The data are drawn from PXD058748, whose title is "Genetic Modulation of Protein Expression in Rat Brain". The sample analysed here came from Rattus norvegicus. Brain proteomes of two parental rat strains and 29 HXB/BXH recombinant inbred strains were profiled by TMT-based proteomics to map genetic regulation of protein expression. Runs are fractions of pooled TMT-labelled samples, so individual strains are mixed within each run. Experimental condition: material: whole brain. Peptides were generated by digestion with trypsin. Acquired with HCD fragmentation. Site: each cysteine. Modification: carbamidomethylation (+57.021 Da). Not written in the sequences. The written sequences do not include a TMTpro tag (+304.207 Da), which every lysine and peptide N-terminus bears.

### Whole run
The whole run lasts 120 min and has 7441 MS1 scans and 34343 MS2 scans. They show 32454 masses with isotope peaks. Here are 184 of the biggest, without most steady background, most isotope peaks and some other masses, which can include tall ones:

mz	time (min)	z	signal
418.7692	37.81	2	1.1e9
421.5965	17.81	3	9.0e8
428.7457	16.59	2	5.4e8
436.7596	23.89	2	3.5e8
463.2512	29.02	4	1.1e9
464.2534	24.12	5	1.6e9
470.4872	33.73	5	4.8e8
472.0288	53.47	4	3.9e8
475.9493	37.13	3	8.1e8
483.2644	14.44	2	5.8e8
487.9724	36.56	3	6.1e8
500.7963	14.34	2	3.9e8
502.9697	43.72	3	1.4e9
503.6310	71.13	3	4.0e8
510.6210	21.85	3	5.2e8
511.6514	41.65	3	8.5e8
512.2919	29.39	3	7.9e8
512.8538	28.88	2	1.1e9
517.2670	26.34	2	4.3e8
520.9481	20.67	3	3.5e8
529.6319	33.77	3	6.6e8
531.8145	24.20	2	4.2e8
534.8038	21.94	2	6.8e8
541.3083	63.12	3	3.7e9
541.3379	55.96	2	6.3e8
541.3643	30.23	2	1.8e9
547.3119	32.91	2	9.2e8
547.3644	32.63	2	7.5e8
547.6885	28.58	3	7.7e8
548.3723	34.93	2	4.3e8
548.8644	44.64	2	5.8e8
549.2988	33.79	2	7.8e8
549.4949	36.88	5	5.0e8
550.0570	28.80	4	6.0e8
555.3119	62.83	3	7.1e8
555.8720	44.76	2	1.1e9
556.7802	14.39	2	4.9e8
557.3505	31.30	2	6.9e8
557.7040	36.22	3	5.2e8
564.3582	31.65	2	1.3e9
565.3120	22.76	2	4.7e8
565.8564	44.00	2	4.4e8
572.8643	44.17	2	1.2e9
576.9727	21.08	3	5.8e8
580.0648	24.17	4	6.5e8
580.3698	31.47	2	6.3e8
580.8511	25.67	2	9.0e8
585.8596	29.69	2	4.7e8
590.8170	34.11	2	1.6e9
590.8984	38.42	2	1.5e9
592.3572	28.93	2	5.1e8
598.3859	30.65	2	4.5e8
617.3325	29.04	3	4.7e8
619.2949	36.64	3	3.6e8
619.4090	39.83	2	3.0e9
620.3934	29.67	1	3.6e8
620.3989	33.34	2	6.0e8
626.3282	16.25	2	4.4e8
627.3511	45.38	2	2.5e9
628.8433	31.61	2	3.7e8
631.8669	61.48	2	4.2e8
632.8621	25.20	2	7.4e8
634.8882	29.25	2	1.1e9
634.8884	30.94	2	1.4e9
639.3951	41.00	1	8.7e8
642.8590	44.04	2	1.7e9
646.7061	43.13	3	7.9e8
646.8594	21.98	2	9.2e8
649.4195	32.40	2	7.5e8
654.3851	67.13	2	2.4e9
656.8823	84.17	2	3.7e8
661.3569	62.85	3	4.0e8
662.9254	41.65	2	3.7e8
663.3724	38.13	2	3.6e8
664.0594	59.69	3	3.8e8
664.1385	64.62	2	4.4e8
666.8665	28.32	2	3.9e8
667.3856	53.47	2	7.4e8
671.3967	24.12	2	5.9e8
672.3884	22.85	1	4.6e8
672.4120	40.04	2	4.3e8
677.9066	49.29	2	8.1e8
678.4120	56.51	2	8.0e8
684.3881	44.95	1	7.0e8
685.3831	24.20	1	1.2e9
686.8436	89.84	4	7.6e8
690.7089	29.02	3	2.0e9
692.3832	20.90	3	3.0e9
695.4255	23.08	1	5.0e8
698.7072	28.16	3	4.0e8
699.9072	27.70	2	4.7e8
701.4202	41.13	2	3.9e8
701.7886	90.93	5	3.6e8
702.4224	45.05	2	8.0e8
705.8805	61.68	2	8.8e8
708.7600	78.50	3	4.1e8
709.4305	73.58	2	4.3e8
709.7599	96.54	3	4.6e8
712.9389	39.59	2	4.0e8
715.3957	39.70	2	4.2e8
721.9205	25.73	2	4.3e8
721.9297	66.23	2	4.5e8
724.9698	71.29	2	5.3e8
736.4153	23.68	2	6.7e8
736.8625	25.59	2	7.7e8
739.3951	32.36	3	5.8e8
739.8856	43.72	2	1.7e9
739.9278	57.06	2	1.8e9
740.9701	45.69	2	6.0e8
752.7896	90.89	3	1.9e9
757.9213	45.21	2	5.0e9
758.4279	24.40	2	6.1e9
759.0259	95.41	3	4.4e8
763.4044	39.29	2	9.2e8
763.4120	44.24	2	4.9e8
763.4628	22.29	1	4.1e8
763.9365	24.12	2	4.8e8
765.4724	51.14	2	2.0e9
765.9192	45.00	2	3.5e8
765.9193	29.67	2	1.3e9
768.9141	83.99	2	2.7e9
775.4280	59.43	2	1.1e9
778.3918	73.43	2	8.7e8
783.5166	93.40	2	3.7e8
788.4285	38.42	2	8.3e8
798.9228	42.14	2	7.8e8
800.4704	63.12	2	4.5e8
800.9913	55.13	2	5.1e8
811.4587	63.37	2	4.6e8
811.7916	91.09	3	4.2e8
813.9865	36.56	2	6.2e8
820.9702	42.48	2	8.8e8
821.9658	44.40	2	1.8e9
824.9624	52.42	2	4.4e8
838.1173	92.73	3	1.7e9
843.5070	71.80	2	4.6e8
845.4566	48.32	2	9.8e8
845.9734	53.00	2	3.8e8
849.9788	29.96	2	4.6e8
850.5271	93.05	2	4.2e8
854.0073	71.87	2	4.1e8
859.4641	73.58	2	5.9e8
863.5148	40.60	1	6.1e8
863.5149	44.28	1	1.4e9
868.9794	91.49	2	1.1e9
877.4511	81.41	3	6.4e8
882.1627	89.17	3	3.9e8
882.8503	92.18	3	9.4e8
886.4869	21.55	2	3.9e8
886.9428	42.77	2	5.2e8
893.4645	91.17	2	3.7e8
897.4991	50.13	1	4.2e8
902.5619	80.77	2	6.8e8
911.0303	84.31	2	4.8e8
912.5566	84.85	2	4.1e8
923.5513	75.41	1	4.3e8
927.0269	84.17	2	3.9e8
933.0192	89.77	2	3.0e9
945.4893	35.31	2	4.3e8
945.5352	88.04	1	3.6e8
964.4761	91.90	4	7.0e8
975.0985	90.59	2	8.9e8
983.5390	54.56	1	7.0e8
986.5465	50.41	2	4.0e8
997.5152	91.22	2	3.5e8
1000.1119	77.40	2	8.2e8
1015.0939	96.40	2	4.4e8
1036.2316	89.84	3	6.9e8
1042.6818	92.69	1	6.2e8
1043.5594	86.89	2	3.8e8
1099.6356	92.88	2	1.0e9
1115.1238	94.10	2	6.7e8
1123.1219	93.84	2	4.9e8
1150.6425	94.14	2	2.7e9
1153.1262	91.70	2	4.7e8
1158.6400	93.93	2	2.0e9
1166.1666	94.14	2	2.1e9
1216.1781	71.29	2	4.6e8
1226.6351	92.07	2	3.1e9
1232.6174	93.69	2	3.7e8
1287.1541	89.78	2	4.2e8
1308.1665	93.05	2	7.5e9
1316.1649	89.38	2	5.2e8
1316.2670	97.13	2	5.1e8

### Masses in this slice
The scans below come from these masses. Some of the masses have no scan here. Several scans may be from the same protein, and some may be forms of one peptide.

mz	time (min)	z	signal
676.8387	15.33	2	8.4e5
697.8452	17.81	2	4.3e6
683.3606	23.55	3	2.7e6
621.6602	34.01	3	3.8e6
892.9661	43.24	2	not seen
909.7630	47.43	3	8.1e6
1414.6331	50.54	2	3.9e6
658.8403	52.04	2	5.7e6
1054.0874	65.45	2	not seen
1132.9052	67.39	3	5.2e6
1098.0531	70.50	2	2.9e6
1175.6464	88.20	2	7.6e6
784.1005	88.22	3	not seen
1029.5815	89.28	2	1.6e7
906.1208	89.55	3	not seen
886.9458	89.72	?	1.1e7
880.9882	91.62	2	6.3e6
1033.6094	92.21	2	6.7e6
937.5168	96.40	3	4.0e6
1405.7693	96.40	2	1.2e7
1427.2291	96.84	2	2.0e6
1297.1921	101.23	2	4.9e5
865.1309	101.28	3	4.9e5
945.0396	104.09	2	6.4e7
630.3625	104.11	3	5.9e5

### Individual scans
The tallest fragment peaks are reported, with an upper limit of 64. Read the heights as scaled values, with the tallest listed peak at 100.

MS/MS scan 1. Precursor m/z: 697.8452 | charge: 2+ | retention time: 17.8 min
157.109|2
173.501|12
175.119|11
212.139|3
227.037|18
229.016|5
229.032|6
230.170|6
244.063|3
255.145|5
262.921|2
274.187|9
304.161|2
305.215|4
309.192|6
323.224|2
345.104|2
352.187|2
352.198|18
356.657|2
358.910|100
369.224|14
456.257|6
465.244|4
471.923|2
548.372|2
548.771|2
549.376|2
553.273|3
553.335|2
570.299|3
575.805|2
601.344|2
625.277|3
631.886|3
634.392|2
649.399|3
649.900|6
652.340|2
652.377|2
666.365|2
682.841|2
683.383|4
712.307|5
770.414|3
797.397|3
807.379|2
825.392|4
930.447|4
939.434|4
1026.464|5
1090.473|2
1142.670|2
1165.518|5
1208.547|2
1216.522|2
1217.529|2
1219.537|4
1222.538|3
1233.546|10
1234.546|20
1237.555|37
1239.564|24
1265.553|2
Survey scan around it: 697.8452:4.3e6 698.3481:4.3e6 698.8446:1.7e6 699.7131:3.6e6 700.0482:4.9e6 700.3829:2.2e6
Assigned peaks: 175.12: y1, 369.22: y3, 456.26: y4, 570.30: y5, 683.38: y6, 770.41: y7, 930.45: y8, 465.24: b1, 625.28: b2, 712.31: b3, 825.39: b4, 939.43: b5, 1026.46: b6, 157.11: y1-H2O, 255.15: y2-NH3, 352.20: y3-NH3, 553.27: y5-NH3, 807.38: b4-H2O, 797.40: a4, 305.22: tag ion
Suggested sequence: CCSINSPPR (high, 99%)

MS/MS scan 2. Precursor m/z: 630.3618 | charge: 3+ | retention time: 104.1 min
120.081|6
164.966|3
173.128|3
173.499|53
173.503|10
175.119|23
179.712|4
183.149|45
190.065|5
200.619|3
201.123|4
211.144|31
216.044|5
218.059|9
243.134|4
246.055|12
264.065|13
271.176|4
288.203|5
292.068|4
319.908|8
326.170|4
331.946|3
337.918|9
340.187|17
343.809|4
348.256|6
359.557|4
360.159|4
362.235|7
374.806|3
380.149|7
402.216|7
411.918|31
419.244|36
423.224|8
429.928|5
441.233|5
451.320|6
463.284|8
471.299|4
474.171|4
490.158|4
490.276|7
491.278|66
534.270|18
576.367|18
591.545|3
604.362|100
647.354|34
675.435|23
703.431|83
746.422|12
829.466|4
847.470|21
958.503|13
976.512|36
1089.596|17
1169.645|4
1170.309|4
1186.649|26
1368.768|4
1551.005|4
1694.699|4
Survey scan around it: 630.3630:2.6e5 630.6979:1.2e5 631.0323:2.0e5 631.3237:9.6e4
Assigned peaks: 175.12: y1, 288.20: y2, 419.24: y3, 534.27: y4, 647.35: y5, 746.42: y6, 847.47: y7, 976.51: y8, 1089.60: y9, 1186.65: y10, 362.24: b1, 491.28: b2, 604.36: b3, 703.43: b4, 271.18: y2-NH3, 402.22: y3-NH3, 829.47: y7-H2O, 958.50: y8-H2O, 463.28: a2, 576.37: a3, 675.44: a4, 173.13: internal-TV-CO, 183.15: internal-PL-CO, 201.12: internal-TV, 211.14: internal-PL, 243.13: internal-EL, 340.19: internal-PLE, 360.16: internal-LDM, 441.23: internal-PLET
Suggested sequence: GELVPLETVLDMLR (high, 99%)

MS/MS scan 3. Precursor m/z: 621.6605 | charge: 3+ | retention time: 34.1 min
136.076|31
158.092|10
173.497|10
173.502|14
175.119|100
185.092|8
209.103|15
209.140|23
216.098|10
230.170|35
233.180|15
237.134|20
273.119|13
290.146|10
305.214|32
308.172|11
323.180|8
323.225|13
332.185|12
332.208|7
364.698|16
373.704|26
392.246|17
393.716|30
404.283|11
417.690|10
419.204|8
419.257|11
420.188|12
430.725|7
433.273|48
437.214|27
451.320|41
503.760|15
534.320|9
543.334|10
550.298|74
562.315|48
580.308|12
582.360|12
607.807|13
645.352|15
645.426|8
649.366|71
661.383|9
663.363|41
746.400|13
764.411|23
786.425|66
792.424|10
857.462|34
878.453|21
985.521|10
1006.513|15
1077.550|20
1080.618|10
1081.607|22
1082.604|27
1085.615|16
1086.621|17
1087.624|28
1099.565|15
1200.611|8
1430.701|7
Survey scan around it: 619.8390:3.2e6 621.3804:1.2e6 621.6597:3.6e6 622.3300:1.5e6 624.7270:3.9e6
Assigned peaks: 175.12: y1, 290.15: y2, 437.21: y3, 550.30: y4, 649.37: y5, 786.43: y6, 393.72: y6²⁺, 857.46: y7, 985.52: y8, 1099.57: y9, 1200.61: y10, 1430.70: y12, 433.27: b1, 562.32: b2, 663.36: b3, 764.41: b4, 878.45: b5, 1006.51: b6, 1077.55: b7, 607.81: b8²⁺, 158.09: y1-NH3, 273.12: y2-NH3, 419.20: y3-H2O, 420.19: y3-NH3, 645.35: b3-H2O, 746.40: b4-H2O, 534.32: a2, 209.10: internal-AH, 209.14: internal-HV-CO, 216.10: internal-TN, 237.13: internal-HV, 308.17: internal-AHV, 305.21: tag ion
Suggested sequence: QETTNQAHVLFDR (high, 99%)

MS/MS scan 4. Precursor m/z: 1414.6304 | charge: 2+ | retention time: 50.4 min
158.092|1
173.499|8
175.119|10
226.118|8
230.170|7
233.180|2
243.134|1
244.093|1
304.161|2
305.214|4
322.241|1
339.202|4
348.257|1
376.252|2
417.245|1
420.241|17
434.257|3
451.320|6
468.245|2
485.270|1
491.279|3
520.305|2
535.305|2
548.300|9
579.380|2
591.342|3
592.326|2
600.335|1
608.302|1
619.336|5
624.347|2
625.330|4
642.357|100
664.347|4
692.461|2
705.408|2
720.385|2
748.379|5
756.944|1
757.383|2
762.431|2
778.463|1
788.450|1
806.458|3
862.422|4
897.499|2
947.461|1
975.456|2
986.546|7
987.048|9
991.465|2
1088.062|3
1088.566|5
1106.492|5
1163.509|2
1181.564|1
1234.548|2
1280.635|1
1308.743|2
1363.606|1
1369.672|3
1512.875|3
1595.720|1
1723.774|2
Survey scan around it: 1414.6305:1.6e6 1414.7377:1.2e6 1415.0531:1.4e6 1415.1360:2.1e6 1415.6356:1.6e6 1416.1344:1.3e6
Assigned peaks: 175.12: y1, 304.16: y2, 417.25: y3, 642.36: y5, 757.38: y6, 975.46: y8, 420.24: b1, 548.30: b2, 619.34: b3, 748.38: b4, 862.42: b5, 991.47: b6, 1106.49: b7, 1163.51: b8, 1234.55: b9, 158.09: y1-NH3, 624.35: y5-H2O, 625.33: y5-NH3, 520.31: a2, 591.34: a3, 720.39: a4, 226.12: internal-PQ, 243.13: internal-LE, 244.09: internal-EN, 339.20: internal-PQL, 468.25: internal-PQLE, 305.21: tag ion
Suggested sequence: DQAENEDGAQENTFSMDPQLER (high, 99%)

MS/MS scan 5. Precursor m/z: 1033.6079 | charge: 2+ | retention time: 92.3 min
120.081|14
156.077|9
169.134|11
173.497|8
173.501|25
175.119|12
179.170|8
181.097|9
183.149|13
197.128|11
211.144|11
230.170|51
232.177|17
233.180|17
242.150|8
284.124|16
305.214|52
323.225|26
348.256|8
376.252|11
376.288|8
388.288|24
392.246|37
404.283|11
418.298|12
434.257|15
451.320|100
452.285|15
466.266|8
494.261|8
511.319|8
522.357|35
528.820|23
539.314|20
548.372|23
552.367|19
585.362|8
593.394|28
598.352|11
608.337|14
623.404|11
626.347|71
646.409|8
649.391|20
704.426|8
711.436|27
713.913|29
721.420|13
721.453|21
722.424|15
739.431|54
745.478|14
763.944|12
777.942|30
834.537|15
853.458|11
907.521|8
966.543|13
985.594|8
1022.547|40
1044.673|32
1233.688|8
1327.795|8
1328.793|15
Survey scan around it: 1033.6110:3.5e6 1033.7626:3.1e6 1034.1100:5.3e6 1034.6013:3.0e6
Assigned peaks: 451.32: y1, 522.36: y2, 593.39: y3, 721.45: y4, 834.54: y5, 1044.67: y7, 1327.80: y10, 392.25: b1, 539.31: b2, 626.35: b3, 739.43: b4, 907.52: b6, 1022.55: b7, 704.43: y4-NH3, 608.34: b3-H2O, 721.42: b4-H2O, 511.32: a2, 598.35: a3, 711.44: a4, 183.15: internal-LP-CO, 211.14: internal-LP, 242.15: internal-LQ, 284.12: internal-PAD, 452.29: internal-PILQ, 494.26: internal-PADPI, 120.08: Imm-F, 305.21: tag ion
Suggested sequence: SFSLPADPILQAAK (high, 99%)

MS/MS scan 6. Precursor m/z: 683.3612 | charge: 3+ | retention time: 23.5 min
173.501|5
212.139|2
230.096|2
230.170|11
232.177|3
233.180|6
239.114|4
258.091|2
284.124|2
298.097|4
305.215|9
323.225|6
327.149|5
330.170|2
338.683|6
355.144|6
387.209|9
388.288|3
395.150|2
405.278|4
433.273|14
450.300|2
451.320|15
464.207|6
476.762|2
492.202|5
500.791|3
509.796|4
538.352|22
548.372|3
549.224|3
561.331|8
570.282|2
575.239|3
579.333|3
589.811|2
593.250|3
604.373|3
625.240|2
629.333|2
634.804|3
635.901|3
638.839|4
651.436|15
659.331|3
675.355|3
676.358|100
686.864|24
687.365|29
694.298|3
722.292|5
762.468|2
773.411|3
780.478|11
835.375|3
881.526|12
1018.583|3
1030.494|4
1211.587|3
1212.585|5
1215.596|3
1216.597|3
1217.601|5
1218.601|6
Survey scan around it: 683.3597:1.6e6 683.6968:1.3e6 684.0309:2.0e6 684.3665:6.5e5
Assigned peaks: 451.32: y1, 538.35: y2, 651.44: y3, 780.48: y4, 881.53: y5, 1018.58: y6, 509.80: y6²⁺, 589.81: y7²⁺, 686.86: y9²⁺, 433.27: b1, 561.33: b2, 676.36: b3, 773.41: b4, 1030.49: b6, 634.80: b8²⁺, 762.47: y4-H2O, 500.79: y6-H2O²⁺, 629.33: y8-H2O²⁺, 659.33: b3-NH3, 405.28: a1, 230.10: internal-PC-CO, 239.11: internal-HT, 258.09: internal-PC, 298.10: internal-CH, 355.14: internal-PPC, 395.15: internal-PCH, 492.20: internal-PPCH, 593.25: internal-PPCHT, 625.24: internal-PCHTE, 722.29: internal-PPCHTE, 305.22: tag ion, 687.37: y9²⁺ iso1
Suggested sequence: QQDPPCHTELSK (high, 99%)

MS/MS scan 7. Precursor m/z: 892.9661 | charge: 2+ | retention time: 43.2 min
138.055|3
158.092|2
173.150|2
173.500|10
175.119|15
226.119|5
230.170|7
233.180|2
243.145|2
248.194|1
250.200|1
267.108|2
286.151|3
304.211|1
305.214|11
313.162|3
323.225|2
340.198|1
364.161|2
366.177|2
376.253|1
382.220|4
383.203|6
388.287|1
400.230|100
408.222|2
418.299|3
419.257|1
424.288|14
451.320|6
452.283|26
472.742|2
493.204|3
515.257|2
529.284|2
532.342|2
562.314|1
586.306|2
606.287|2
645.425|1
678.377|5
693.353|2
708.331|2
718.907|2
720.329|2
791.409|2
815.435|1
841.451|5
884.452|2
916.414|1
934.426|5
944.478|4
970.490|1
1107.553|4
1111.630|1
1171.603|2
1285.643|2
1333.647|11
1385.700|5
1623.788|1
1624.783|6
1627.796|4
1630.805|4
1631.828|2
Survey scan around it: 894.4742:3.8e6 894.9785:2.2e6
Assigned peaks: 175.12: y1, 400.23: y3, 515.26: y4, 841.45: y7, 970.49: y8, 1107.55: y9, 1333.65: y11, 452.28: b1, 678.38: b3, 815.44: b4, 944.48: b5, 529.28: b6²⁺, 1171.60: b7, 586.31: b7²⁺, 1385.70: b9, 693.35: b9²⁺, 158.09: y1-NH3, 286.15: y2-NH3, 382.22: y3-H2O, 383.20: y3-NH3, 424.29: a1, 884.45: parent-NH3²⁺, 226.12: internal-PQ, 267.11: internal-EH, 364.16: internal-PEH, 493.20: internal-PEHE, 606.29: internal-PEHEL, 720.33: internal-PEHELN, 305.21: tag ion
Suggested sequence: FPEHELNVDPQR (high, 99%)

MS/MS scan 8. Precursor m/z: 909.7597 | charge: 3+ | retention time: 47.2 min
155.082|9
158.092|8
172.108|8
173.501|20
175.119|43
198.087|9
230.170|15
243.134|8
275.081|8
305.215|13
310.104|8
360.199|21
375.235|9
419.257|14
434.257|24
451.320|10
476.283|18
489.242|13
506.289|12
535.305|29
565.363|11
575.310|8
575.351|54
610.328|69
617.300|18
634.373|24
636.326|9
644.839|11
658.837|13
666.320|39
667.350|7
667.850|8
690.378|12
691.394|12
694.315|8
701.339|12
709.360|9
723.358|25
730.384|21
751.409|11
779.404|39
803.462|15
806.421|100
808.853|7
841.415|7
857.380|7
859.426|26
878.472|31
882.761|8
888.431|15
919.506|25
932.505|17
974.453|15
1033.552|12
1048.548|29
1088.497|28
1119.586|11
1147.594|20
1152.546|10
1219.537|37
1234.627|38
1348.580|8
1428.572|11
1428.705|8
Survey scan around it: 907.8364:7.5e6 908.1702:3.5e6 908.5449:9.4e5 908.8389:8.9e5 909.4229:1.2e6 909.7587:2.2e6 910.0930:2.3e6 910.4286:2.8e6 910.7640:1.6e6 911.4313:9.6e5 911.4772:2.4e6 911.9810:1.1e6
Assigned peaks: 175.12: y1, 375.24: y3, 476.28: y4, 575.35: y5, 690.38: y6, 803.46: y7, 932.51: y8, 1033.55: y9, 1147.59: y10, 1234.63: y11, 1428.71: y13, 419.26: b1, 506.29: b2, 666.32: b3, 779.40: b4, 878.47: b5, 1152.55: b7, 158.09: y1-NH3, 751.41: a4, 888.43: parent-CH4SO³⁺, 305.22: tag ion
Suggested sequence: NSCIVCNM[Oxidation]GHSNTEIDVTSLR (fairly high, 90%)
Looks chimeric with: ETVGDLEAM[Oxidation]NEMNDELQENAR, 3+, precursor 910.09. Ions: 360.20: y3, 489.24: y4, 535.31: b2, 617.30: y5, 634.37: b3, 691.39: b4, 730.38: y6, 806.42: b5, 859.43: y7, 919.51: b6, 974.45: y8, 1048.55: b7, 1088.50: y9, 1119.59: b8, 1219.54: y10, 1348.58: y11

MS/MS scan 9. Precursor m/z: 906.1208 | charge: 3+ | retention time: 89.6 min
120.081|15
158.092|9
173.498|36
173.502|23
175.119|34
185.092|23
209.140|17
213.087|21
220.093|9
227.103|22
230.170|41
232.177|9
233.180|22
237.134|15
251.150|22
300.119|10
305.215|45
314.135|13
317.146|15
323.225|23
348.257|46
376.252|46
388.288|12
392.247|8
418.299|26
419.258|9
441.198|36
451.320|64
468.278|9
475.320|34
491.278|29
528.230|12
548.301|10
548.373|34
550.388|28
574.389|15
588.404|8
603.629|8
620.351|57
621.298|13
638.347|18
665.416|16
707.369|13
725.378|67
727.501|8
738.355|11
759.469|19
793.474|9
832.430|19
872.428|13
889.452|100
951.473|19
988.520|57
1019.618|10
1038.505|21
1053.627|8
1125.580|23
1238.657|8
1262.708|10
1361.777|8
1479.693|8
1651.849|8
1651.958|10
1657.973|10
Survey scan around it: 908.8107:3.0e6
Assigned peaks: 175.12: y1, 620.35: y5, 832.43: y7, 889.45: y8, 988.52: y9, 1125.58: y10, 1238.66: y11, 376.25: b1, 491.28: b2, 638.35: b3, 725.38: b4, 951.47: b6, 1038.51: b7, 158.09: y1-NH3, 872.43: y8-NH3, 707.37: b4-H2O, 348.26: a1, 185.09: internal-SP, 209.14: internal-HV-CO, 213.09: internal-PD, 227.10: internal-PE, 237.13: internal-HV, 251.15: internal-LH, 300.12: internal-SPD, 314.14: internal-SPE, 441.20: internal-PDLD, 120.08: Imm-F, 305.22: tag ion
Suggested sequence: ADFSPESPDLDLHVGPDFQGLR (high, 99%)

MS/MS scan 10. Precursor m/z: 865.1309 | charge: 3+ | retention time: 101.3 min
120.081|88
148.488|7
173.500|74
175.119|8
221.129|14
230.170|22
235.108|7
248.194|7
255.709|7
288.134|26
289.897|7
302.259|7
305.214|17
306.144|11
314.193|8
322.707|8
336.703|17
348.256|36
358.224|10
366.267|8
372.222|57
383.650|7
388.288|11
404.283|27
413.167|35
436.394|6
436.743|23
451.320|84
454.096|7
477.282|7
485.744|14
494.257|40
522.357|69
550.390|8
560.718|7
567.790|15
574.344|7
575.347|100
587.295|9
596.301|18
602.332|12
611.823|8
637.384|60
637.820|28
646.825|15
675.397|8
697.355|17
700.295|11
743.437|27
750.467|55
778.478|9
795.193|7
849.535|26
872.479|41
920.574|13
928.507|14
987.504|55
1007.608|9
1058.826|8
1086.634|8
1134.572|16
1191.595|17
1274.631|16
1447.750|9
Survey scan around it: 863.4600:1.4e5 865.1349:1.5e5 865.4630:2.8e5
Assigned peaks: 451.32: y1, 522.36: y2, 637.38: y3, 750.47: y4, 849.54: y5, 920.57: y6, 1007.61: y7, 404.28: b1, 575.35: b3, 743.44: b5, 872.48: b6, 987.50: b7, 1134.57: b8, 1191.60: b9, 1274.63: b10-H2O, 235.11: internal-FS, 288.13: internal-FGT-H2O, 306.14: internal-FGT, 413.17: internal-PAED, 120.08: Imm-F, 305.21: tag ion
Suggested sequence: VGNPAEDFGTFFSAVIDAK (high, 99%)

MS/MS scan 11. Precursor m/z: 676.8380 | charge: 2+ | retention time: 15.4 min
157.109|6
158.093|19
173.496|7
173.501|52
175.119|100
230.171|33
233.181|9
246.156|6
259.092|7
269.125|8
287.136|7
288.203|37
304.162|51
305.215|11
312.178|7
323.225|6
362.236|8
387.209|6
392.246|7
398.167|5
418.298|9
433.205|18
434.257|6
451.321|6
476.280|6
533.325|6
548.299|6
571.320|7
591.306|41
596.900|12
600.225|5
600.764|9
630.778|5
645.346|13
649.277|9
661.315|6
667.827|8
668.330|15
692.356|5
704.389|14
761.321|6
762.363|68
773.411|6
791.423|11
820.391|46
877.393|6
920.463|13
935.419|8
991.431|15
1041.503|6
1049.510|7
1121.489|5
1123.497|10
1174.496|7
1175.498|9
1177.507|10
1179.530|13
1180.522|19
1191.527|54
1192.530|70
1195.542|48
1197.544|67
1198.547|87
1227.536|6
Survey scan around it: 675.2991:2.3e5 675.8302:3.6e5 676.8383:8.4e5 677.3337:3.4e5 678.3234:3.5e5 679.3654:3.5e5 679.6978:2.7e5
Assigned peaks: 175.12: y1, 304.16: y2, 433.21: y3, 649.28: y5, 762.36: y6, 877.39: y7, 991.43: y9, 362.24: b1, 476.28: b3, 591.31: b4, 704.39: b5, 791.42: b6, 920.46: b7, 1049.51: b8, 157.11: y1-H2O, 158.09: y1-NH3, 287.14: y2-NH3, 773.41: b6-H2O, 667.83: parent-H2O²⁺, 305.22: tag ion
Suggested sequence: GGGDLSEEER (fairly high, 90%)

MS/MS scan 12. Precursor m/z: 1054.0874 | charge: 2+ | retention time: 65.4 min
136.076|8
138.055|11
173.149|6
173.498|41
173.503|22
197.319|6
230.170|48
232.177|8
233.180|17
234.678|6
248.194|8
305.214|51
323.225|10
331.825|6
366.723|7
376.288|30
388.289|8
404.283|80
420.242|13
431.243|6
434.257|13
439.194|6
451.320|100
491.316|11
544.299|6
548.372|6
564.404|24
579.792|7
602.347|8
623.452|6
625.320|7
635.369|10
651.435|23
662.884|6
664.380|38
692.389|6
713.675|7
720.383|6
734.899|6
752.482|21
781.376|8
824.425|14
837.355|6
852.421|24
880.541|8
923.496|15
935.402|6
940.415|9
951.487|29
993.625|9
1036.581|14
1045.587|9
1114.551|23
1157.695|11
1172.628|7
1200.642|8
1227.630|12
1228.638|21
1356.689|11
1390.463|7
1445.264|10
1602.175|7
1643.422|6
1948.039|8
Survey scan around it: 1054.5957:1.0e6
Assigned peaks: 451.32: y1, 564.40: y2, 651.44: y3, 752.48: y4, 880.54: y5, 993.63: y6, 404.28: b1, 491.32: b2, 635.37: b4, 692.39: b5, 852.42: b6, 951.49: b7, 1114.55: b8, 1227.63: b9, 376.29: a1, 824.43: a6, 923.50: a7, 136.08: Imm-Y, 305.21: tag ion
Suggested sequence: VSGSGCVYLQTSLK (high, 99%)

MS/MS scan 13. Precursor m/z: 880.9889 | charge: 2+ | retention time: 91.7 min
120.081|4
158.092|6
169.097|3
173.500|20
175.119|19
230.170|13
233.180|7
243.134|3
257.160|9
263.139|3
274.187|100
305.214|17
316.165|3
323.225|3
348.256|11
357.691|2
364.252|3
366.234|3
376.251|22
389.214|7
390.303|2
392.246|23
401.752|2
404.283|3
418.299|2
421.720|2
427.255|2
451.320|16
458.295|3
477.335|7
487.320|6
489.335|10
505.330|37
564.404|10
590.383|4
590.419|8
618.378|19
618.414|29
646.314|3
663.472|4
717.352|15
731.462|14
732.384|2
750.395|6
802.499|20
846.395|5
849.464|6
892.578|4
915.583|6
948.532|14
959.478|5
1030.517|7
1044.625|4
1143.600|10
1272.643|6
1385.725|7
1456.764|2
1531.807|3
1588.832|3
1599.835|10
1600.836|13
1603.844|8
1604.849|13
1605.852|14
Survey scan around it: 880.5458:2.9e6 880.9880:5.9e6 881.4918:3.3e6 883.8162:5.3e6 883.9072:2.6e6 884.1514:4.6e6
Assigned peaks: 175.12: y1, 274.19: y2, 389.21: y3, 646.31: y6, 717.35: y7, 846.40: y8, 959.48: y9, 1030.52: y10, 1143.60: y11, 1272.64: y12, 1385.73: y13, 376.25: b1, 489.34: b2, 618.38: b3, 731.46: b4, 802.50: b5, 915.58: b6, 1044.63: b7, 158.09: y1-NH3, 257.16: y2-NH3, 348.26: a1, 590.38: a3, 243.13: internal-LE, 427.26: internal-LELA, 305.21: tag ion
Suggested sequence: ALELAIEAGAEDVR (high, 99%)

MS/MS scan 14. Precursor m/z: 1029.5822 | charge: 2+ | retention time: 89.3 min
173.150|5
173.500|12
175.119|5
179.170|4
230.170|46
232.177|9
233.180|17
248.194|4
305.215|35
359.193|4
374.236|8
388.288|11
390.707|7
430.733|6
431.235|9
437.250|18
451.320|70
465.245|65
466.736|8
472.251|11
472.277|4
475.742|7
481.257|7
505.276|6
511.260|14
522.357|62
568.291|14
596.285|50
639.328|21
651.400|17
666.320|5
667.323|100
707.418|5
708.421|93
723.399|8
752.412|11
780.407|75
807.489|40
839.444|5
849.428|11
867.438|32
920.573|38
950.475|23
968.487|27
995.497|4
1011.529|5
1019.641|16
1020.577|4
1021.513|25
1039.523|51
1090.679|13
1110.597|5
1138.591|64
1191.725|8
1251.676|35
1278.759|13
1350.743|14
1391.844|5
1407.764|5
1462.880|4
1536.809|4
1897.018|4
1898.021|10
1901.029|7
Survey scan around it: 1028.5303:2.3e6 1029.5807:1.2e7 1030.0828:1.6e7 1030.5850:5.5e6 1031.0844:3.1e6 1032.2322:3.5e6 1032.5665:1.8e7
Assigned peaks: 451.32: y1, 522.36: y2, 651.40: y3, 708.42: y4, 807.49: y5, 920.57: y6, 1019.64: y7, 1090.68: y8, 1191.73: y9, 1278.76: y10, 1391.84: y11, 1462.88: y12, 465.25: b1, 596.29: b2, 667.32: b3, 780.41: b4, 867.44: b5, 968.49: b6, 1039.52: b7, 1138.59: b8, 1251.68: b9, 1350.74: b10, 1407.76: b11, 1536.81: b12, 849.43: b5-H2O, 950.48: b6-H2O, 1021.51: b7-H2O, 437.25: a1, 568.29: a2, 639.33: a3, 752.41: a4, 839.44: a5, 1011.53: a7, 1110.60: a8, 1020.58: parent-H2O²⁺, 359.19: internal-STAV, 305.22: tag ion
Suggested sequence: CMALSTAVLVGEAK (high, 99%)

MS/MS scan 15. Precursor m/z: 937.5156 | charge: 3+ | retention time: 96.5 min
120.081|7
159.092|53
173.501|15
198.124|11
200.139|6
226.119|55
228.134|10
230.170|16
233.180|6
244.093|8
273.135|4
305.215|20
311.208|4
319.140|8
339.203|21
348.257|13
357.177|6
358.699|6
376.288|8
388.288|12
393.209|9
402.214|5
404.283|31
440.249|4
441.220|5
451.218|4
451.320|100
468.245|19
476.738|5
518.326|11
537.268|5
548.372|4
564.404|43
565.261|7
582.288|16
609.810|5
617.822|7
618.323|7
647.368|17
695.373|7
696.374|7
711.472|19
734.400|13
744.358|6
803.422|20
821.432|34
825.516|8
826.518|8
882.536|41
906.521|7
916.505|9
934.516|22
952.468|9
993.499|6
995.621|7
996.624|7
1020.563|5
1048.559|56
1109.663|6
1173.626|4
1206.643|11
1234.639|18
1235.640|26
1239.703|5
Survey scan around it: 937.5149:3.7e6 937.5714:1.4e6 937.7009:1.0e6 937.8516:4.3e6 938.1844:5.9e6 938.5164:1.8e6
Assigned peaks: 451.32: y1, 564.40: y2, 711.47: y3, 825.52: y4, 882.54: y5, 995.62: y6, 1109.66: y7, 404.28: b1, 518.33: b2, 647.37: b3, 734.40: b4, 821.43: b5, 934.52: b6, 1048.56: b7, 1234.64: b8, 803.42: b5-H2O, 916.51: b6-H2O, 376.29: a1, 906.52: a6, 1020.56: a7, 1206.64: a8, 198.12: internal-PQ-CO, 200.14: internal-LN-CO, 226.12: internal-PQ, 228.13: internal-LN, 244.09: internal-NE, 319.14: internal-GNF, 339.20: internal-PQL, 357.18: internal-LEN, 468.25: internal-PQLE, 582.29: internal-PQLEN, 695.37: internal-PQLENI, 120.08: Imm-F, 159.09: Imm-W, 305.22: tag ion, 826.52: y4 iso1, 996.62: y6 iso1, 1235.64: b8 iso1
Suggested sequence: VNESSLNWPQLENIGNFIK (high, 99%)

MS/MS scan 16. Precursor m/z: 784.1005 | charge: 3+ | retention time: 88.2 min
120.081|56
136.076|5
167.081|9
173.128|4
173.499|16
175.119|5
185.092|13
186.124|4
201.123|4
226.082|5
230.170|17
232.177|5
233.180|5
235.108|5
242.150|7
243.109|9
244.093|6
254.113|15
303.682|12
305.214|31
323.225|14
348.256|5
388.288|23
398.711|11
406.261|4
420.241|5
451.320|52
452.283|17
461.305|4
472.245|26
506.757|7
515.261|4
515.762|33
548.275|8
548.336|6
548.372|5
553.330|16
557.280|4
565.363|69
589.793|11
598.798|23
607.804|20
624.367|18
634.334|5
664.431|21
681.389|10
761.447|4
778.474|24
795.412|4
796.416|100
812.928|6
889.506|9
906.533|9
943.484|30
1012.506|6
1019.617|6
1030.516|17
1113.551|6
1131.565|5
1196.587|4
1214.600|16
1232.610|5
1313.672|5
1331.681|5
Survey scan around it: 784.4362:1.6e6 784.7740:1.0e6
Assigned peaks: 451.32: y1, 565.36: y2, 664.43: y3, 778.47: y4, 906.53: y5, 1019.62: y6, 452.28: b1, 553.33: b2, 624.37: b3, 681.39: b4, 796.42: b5, 943.48: b6, 1030.52: b7, 1131.57: b8, 1232.61: b9, 1331.68: b10, 548.34: y2-NH3, 761.45: y4-NH3, 889.51: y5-NH3, 1012.51: b7-H2O, 1113.55: b8-H2O, 1214.60: b9-H2O, 1313.67: b10-H2O, 173.13: internal-TV-CO, 201.12: internal-TV, 235.11: internal-FS, 242.15: internal-IQ, 243.11: internal-QN, 244.09: internal-AGD, 120.08: Imm-F, 305.21: tag ion
Suggested sequence: FTAGDFSTTVIQNVNK (high, 99%)

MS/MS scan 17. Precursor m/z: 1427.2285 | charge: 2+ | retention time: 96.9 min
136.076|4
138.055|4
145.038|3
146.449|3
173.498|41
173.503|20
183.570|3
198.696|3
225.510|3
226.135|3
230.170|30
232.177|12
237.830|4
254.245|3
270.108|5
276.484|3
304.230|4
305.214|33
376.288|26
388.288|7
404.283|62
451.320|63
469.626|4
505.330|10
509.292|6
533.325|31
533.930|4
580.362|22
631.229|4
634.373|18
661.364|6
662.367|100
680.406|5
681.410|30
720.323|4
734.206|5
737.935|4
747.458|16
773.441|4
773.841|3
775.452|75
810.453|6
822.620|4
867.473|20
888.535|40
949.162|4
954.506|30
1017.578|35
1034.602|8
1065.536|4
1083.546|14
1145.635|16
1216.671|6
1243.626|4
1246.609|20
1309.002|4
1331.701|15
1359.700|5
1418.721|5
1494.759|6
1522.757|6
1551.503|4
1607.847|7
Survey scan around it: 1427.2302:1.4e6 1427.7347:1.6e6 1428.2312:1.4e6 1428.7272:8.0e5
Assigned peaks: 451.32: y1, 580.36: y2, 681.41: y3, 810.45: y4, 867.47: y5, 954.51: y6, 1083.55: y7, 1246.61: y8, 1359.70: y9, 1522.76: y10, 404.28: b1, 533.33: b2, 662.37: b3, 775.45: b4, 888.54: b5, 1017.58: b6, 1145.64: b7, 1216.67: b8, 1331.70: b9, 1494.76: b10, 1607.85: b11, 1065.54: y7-H2O, 376.29: a1, 505.33: a2, 634.37: a3, 747.46: a4, 1418.72: parent-NH3²⁺, 136.08: Imm-Y, 305.21: tag ion
Suggested sequence: VEEILEQADYLYESGETEK (high, 99%)

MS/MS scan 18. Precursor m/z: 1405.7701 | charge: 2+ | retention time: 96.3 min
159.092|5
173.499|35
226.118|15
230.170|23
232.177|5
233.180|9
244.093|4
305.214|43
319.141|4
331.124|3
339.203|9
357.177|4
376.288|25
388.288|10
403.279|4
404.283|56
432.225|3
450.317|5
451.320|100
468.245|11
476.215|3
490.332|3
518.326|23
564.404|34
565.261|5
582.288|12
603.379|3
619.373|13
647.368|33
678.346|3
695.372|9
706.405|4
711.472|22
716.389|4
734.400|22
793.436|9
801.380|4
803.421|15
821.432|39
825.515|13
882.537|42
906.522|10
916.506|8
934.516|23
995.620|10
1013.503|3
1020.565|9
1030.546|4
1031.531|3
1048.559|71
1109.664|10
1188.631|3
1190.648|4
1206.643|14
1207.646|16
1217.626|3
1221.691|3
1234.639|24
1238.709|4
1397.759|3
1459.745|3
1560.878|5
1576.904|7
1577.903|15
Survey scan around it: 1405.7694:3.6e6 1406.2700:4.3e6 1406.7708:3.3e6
Same neutral mass as scan 15, at another charge and at about the same time. Recurring here: that scan's b8, y1, y2, y3, y4, y5, y6 and y7.
Assigned peaks: 451.32: y1, 564.40: y2, 711.47: y3, 825.52: y4, 882.54: y5, 995.62: y6, 1109.66: y7, 1238.71: y8, 1576.90: y11, 404.28: b1, 518.33: b2, 647.37: b3, 734.40: b4, 821.43: b5, 934.52: b6, 1048.56: b7, 1234.64: b8, 1459.75: b10, 1221.69: y8-NH3, 716.39: b4-H2O, 803.42: b5-H2O, 916.51: b6-H2O, 1030.55: b7-H2O, 1031.53: b7-NH3, 376.29: a1, 490.33: a2, 619.37: a3, 706.41: a4, 793.44: a5, 906.52: a6, 1020.57: a7, 1206.64: a8, 226.12: internal-PQ, 244.09: internal-NE, 319.14: internal-GNF, 331.12: internal-NES, 339.20: internal-PQL, 357.18: internal-LEN, 432.23: internal-IGNF, 468.25: internal-PQLE, 582.29: internal-PQLEN, 695.37: internal-PQLENI, 159.09: Imm-W, 305.21: tag ion, 1207.65: a8 iso1
Suggested sequence: VNESSLNWPQLENIGNFIK (high, 99%)

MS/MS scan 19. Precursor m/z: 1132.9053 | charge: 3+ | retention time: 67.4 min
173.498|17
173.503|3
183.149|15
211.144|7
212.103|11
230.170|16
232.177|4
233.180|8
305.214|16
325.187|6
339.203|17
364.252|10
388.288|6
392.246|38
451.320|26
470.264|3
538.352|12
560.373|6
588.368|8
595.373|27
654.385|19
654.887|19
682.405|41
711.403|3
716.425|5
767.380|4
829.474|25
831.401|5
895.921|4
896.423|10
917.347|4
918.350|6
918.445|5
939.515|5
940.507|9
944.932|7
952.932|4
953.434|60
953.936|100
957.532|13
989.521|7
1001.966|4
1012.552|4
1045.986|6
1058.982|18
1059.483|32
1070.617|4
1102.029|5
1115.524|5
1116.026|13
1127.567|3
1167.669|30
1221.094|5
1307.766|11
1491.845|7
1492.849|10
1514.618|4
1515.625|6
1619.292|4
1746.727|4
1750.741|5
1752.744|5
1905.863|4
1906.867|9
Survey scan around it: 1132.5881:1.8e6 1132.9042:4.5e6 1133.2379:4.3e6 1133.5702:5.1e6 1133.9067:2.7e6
Assigned peaks: 451.32: y1, 538.35: y2, 595.37: y3, 682.41: y4, 829.47: y5, 957.53: y6, 1070.62: y7, 1167.67: y8, 1491.85: y11, 392.25: b1, 588.37: b3, 716.43: b4, 989.52: b7, 831.40: b12²⁺, 895.92: b13²⁺, 1905.86: b14, 953.43: b14²⁺, 1001.97: b15²⁺, 1058.98: b16²⁺, 1115.52: b17²⁺, 939.52: y6-H2O, 940.51: y6-NH3, 470.26: y6-H2O²⁺, 364.25: a1, 560.37: a3, 183.15: internal-LP-CO, 211.14: internal-LP, 212.10: internal-PN, 325.19: internal-PVQ, 339.20: internal-PIQ, 305.21: tag ion, 953.94: b14²⁺ iso1, 1059.48: b16²⁺ iso1, 1116.03: b17²⁺ iso1, 1492.85: y11 iso1, 1906.87: b14 iso1
Suggested sequence: SPVQSADREEEEEDPNLPIQFSGSK (high, 99%)

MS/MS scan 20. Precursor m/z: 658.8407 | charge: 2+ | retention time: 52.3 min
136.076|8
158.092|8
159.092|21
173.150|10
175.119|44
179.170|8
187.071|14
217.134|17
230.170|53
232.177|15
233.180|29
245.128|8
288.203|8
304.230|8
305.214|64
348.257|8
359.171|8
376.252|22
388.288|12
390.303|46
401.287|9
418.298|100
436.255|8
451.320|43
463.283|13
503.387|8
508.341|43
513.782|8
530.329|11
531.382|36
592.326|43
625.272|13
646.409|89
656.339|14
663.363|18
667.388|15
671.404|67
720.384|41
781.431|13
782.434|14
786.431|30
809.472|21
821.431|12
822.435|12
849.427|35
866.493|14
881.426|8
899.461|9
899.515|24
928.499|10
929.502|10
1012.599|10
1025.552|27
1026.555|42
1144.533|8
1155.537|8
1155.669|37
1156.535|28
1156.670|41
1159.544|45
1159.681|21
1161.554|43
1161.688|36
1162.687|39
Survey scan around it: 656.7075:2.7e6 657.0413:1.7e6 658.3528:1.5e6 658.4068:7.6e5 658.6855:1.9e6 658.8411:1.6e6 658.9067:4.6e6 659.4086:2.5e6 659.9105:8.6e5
Assigned peaks: 175.12: y1, 881.43: y8, 436.26: b1, 656.34: b3, 899.46: b6, 158.09: y1-NH3, 136.08: Imm-Y, 159.09: Imm-W, 305.21: tag ion
Suggested sequence: MGYVSGWGR (fairly high, 90%)

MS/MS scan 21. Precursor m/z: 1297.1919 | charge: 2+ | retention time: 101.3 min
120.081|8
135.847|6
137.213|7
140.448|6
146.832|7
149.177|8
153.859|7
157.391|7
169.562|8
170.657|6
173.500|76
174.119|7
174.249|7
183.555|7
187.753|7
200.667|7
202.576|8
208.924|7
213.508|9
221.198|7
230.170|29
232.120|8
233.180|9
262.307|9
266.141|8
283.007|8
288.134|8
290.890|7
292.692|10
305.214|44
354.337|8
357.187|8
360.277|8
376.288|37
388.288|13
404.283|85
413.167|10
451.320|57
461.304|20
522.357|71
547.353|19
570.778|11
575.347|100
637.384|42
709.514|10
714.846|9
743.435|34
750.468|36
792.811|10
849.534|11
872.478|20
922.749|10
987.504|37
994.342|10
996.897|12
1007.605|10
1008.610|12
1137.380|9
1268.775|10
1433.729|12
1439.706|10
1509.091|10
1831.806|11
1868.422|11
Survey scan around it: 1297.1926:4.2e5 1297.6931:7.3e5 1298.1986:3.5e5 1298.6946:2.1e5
The same neutral mass as scan 10, at another charge and at about the same time. Shared peaks include that scan's b6, b7, y1, y2, y3, y4, y5 and y7.
Assigned peaks: 451.32: y1, 522.36: y2, 637.38: y3, 750.47: y4, 849.53: y5, 1007.61: y7, 404.28: b1, 461.30: b2, 575.35: b3, 743.44: b5, 872.48: b6, 987.50: b7, 1439.71: b11, 376.29: a1, 547.35: a3, 413.17: internal-PAED, 120.08: Imm-F, 305.21: tag ion, 1008.61: y7 iso1
Suggested sequence: VGNPAEDFGTFFSAVIDAK (high, 99%)

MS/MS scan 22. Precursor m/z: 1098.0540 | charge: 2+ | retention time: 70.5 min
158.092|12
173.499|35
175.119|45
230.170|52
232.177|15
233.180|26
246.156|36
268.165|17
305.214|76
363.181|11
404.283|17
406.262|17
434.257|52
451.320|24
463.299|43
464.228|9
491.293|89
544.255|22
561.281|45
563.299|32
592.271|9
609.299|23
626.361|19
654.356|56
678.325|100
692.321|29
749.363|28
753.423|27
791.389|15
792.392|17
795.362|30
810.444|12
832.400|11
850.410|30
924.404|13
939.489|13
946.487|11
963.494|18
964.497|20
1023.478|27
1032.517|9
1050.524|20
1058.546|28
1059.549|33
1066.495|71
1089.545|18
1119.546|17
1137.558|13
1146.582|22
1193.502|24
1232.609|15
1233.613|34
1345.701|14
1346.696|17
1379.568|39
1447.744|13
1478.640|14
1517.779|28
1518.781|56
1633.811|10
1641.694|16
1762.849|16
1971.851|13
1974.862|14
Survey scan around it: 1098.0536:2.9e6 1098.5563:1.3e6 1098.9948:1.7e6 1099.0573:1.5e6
Assigned peaks: 175.12: y1, 363.18: y3, 464.23: y4, 561.28: y5, 692.32: y6, 791.39: y7, 1058.55: y10, 1232.61: y12, 1345.70: y13, 1517.78: y15, 434.26: b1, 563.30: b2, 678.33: b3, 749.36: b4, 850.41: b5, 963.49: b6, 1050.52: b7, 1137.56: b8, 158.09: y1-NH3, 544.26: y5-NH3, 832.40: b5-H2O, 1032.52: b7-H2O, 1119.55: b8-H2O, 406.26: a1, 1089.55: parent-NH3²⁺, 268.17: internal-PAV, 305.21: tag ion, 964.50: b6 iso1, 1059.55: y10 iso1, 1346.70: y13 iso1
Suggested sequence: EEDATLSSPAVVMPTMGR (high, 99%)

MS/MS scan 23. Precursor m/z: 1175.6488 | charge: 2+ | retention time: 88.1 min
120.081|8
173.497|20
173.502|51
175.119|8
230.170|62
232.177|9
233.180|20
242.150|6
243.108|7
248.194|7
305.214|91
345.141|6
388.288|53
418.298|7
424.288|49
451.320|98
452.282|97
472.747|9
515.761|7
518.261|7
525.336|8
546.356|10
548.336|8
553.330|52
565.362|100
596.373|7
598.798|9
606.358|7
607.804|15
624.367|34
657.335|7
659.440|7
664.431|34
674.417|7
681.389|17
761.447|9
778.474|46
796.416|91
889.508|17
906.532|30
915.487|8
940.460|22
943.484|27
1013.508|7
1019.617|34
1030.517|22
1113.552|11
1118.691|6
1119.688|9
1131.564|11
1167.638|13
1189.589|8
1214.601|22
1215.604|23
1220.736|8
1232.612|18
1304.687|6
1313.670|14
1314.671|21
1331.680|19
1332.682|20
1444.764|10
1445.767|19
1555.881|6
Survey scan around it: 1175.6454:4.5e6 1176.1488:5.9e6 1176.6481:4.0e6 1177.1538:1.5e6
The same neutral mass as scan 16, in a different charge state and at about the same time. Shared peaks include that scan's b9, b10, y1, y2, y3, y4, y5 and y6.
Assigned peaks: 451.32: y1, 565.36: y2, 664.43: y3, 778.47: y4, 906.53: y5, 1019.62: y6, 1118.69: y7, 452.28: b1, 553.33: b2, 624.37: b3, 681.39: b4, 796.42: b5, 943.48: b6, 1030.52: b7, 1131.56: b8, 1232.61: b9, 1331.68: b10, 1444.76: b11, 548.34: y2-NH3, 761.45: y4-NH3, 889.51: y5-NH3, 606.36: b3-H2O, 1113.55: b8-H2O, 1214.60: b9-H2O, 1313.67: b10-H2O, 424.29: a1, 525.34: a2, 596.37: a3, 915.49: a6, 242.15: internal-IQ, 243.11: internal-QN, 345.14: internal-TAGD, 120.08: Imm-F, 305.21: tag ion, 1215.60: b9-H2O iso1, 1314.67: b10-H2O iso1, 1332.68: b10 iso1
Suggested sequence: FTAGDFSTTVIQNVNK (high, 99%)

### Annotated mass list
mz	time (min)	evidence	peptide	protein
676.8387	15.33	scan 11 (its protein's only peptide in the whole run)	GGGDLSEEER	Zmynd10 (rests on one peptide)
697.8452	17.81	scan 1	CCSINSPPR	Gc
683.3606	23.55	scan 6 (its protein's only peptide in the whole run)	QQDPPCHTELSK	Spock3 (rests on one peptide)
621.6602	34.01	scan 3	QETTNQAHVLFDR	Mical3
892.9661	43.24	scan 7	FPEHELNVDPQR	Hyou1
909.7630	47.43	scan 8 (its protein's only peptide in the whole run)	NSCIVCNM[Oxidation]GHSNTEIDVTSLR	Ahcyl1 (rests on one peptide)
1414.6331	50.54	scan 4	DQAENEDGAQENTFSMDPQLER	Dnm2
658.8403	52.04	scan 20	MGYVSGWGR	Hp
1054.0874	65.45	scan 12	VSGSGCVYLQTSLK	A1m
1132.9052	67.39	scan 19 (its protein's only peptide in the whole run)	SPVQSADREEEEEDPNLPIQFSGSK	Uqcc4 (rests on one peptide)
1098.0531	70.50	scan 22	EEDATLSSPAVVMPTMGR	Aldh6a1
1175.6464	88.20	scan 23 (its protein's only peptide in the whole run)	FTAGDFSTTVIQNVNK	Atp6v1d (rests on one peptide)
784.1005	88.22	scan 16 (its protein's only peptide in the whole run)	FTAGDFSTTVIQNVNK	Atp6v1d (rests on one peptide)
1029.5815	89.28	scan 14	CMALSTAVLVGEAK	Aldh6a1
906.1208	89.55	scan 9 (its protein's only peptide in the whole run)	ADFSPESPDLDLHVGPDFQGLR	Pgghg (rests on one peptide)
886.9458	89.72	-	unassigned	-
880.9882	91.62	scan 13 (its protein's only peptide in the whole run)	ALELAIEAGAEDVR	Taco1 (rests on one peptide)
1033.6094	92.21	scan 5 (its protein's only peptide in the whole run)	SFSLPADPILQAAK	Ppp1r3g (rests on one peptide)
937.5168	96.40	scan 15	VNESSLNWPQLENIGNFIK	Cnn3
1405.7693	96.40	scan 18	VNESSLNWPQLENIGNFIK	Cnn3
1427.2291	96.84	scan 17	VEEILEQADYLYESGETEK	Rmdn1
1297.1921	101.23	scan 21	VGNPAEDFGTFFSAVIDAK	Aldh4a1
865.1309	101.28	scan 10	VGNPAEDFGTFFSAVIDAK	Aldh4a1
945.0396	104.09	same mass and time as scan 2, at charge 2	GELVPLETVLDMLR	Ak1
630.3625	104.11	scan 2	GELVPLETVLDMLR	Ak1

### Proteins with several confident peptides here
- Scans 14 and 22: 2 peptides of Methylmalonate-semialdehyde/malonate-semialdehyde dehydrogenase [acylating], mitochondrial (Aldh6a1, Q02253). These scans cover residues 317-330 and 518-535 of its 535 residues.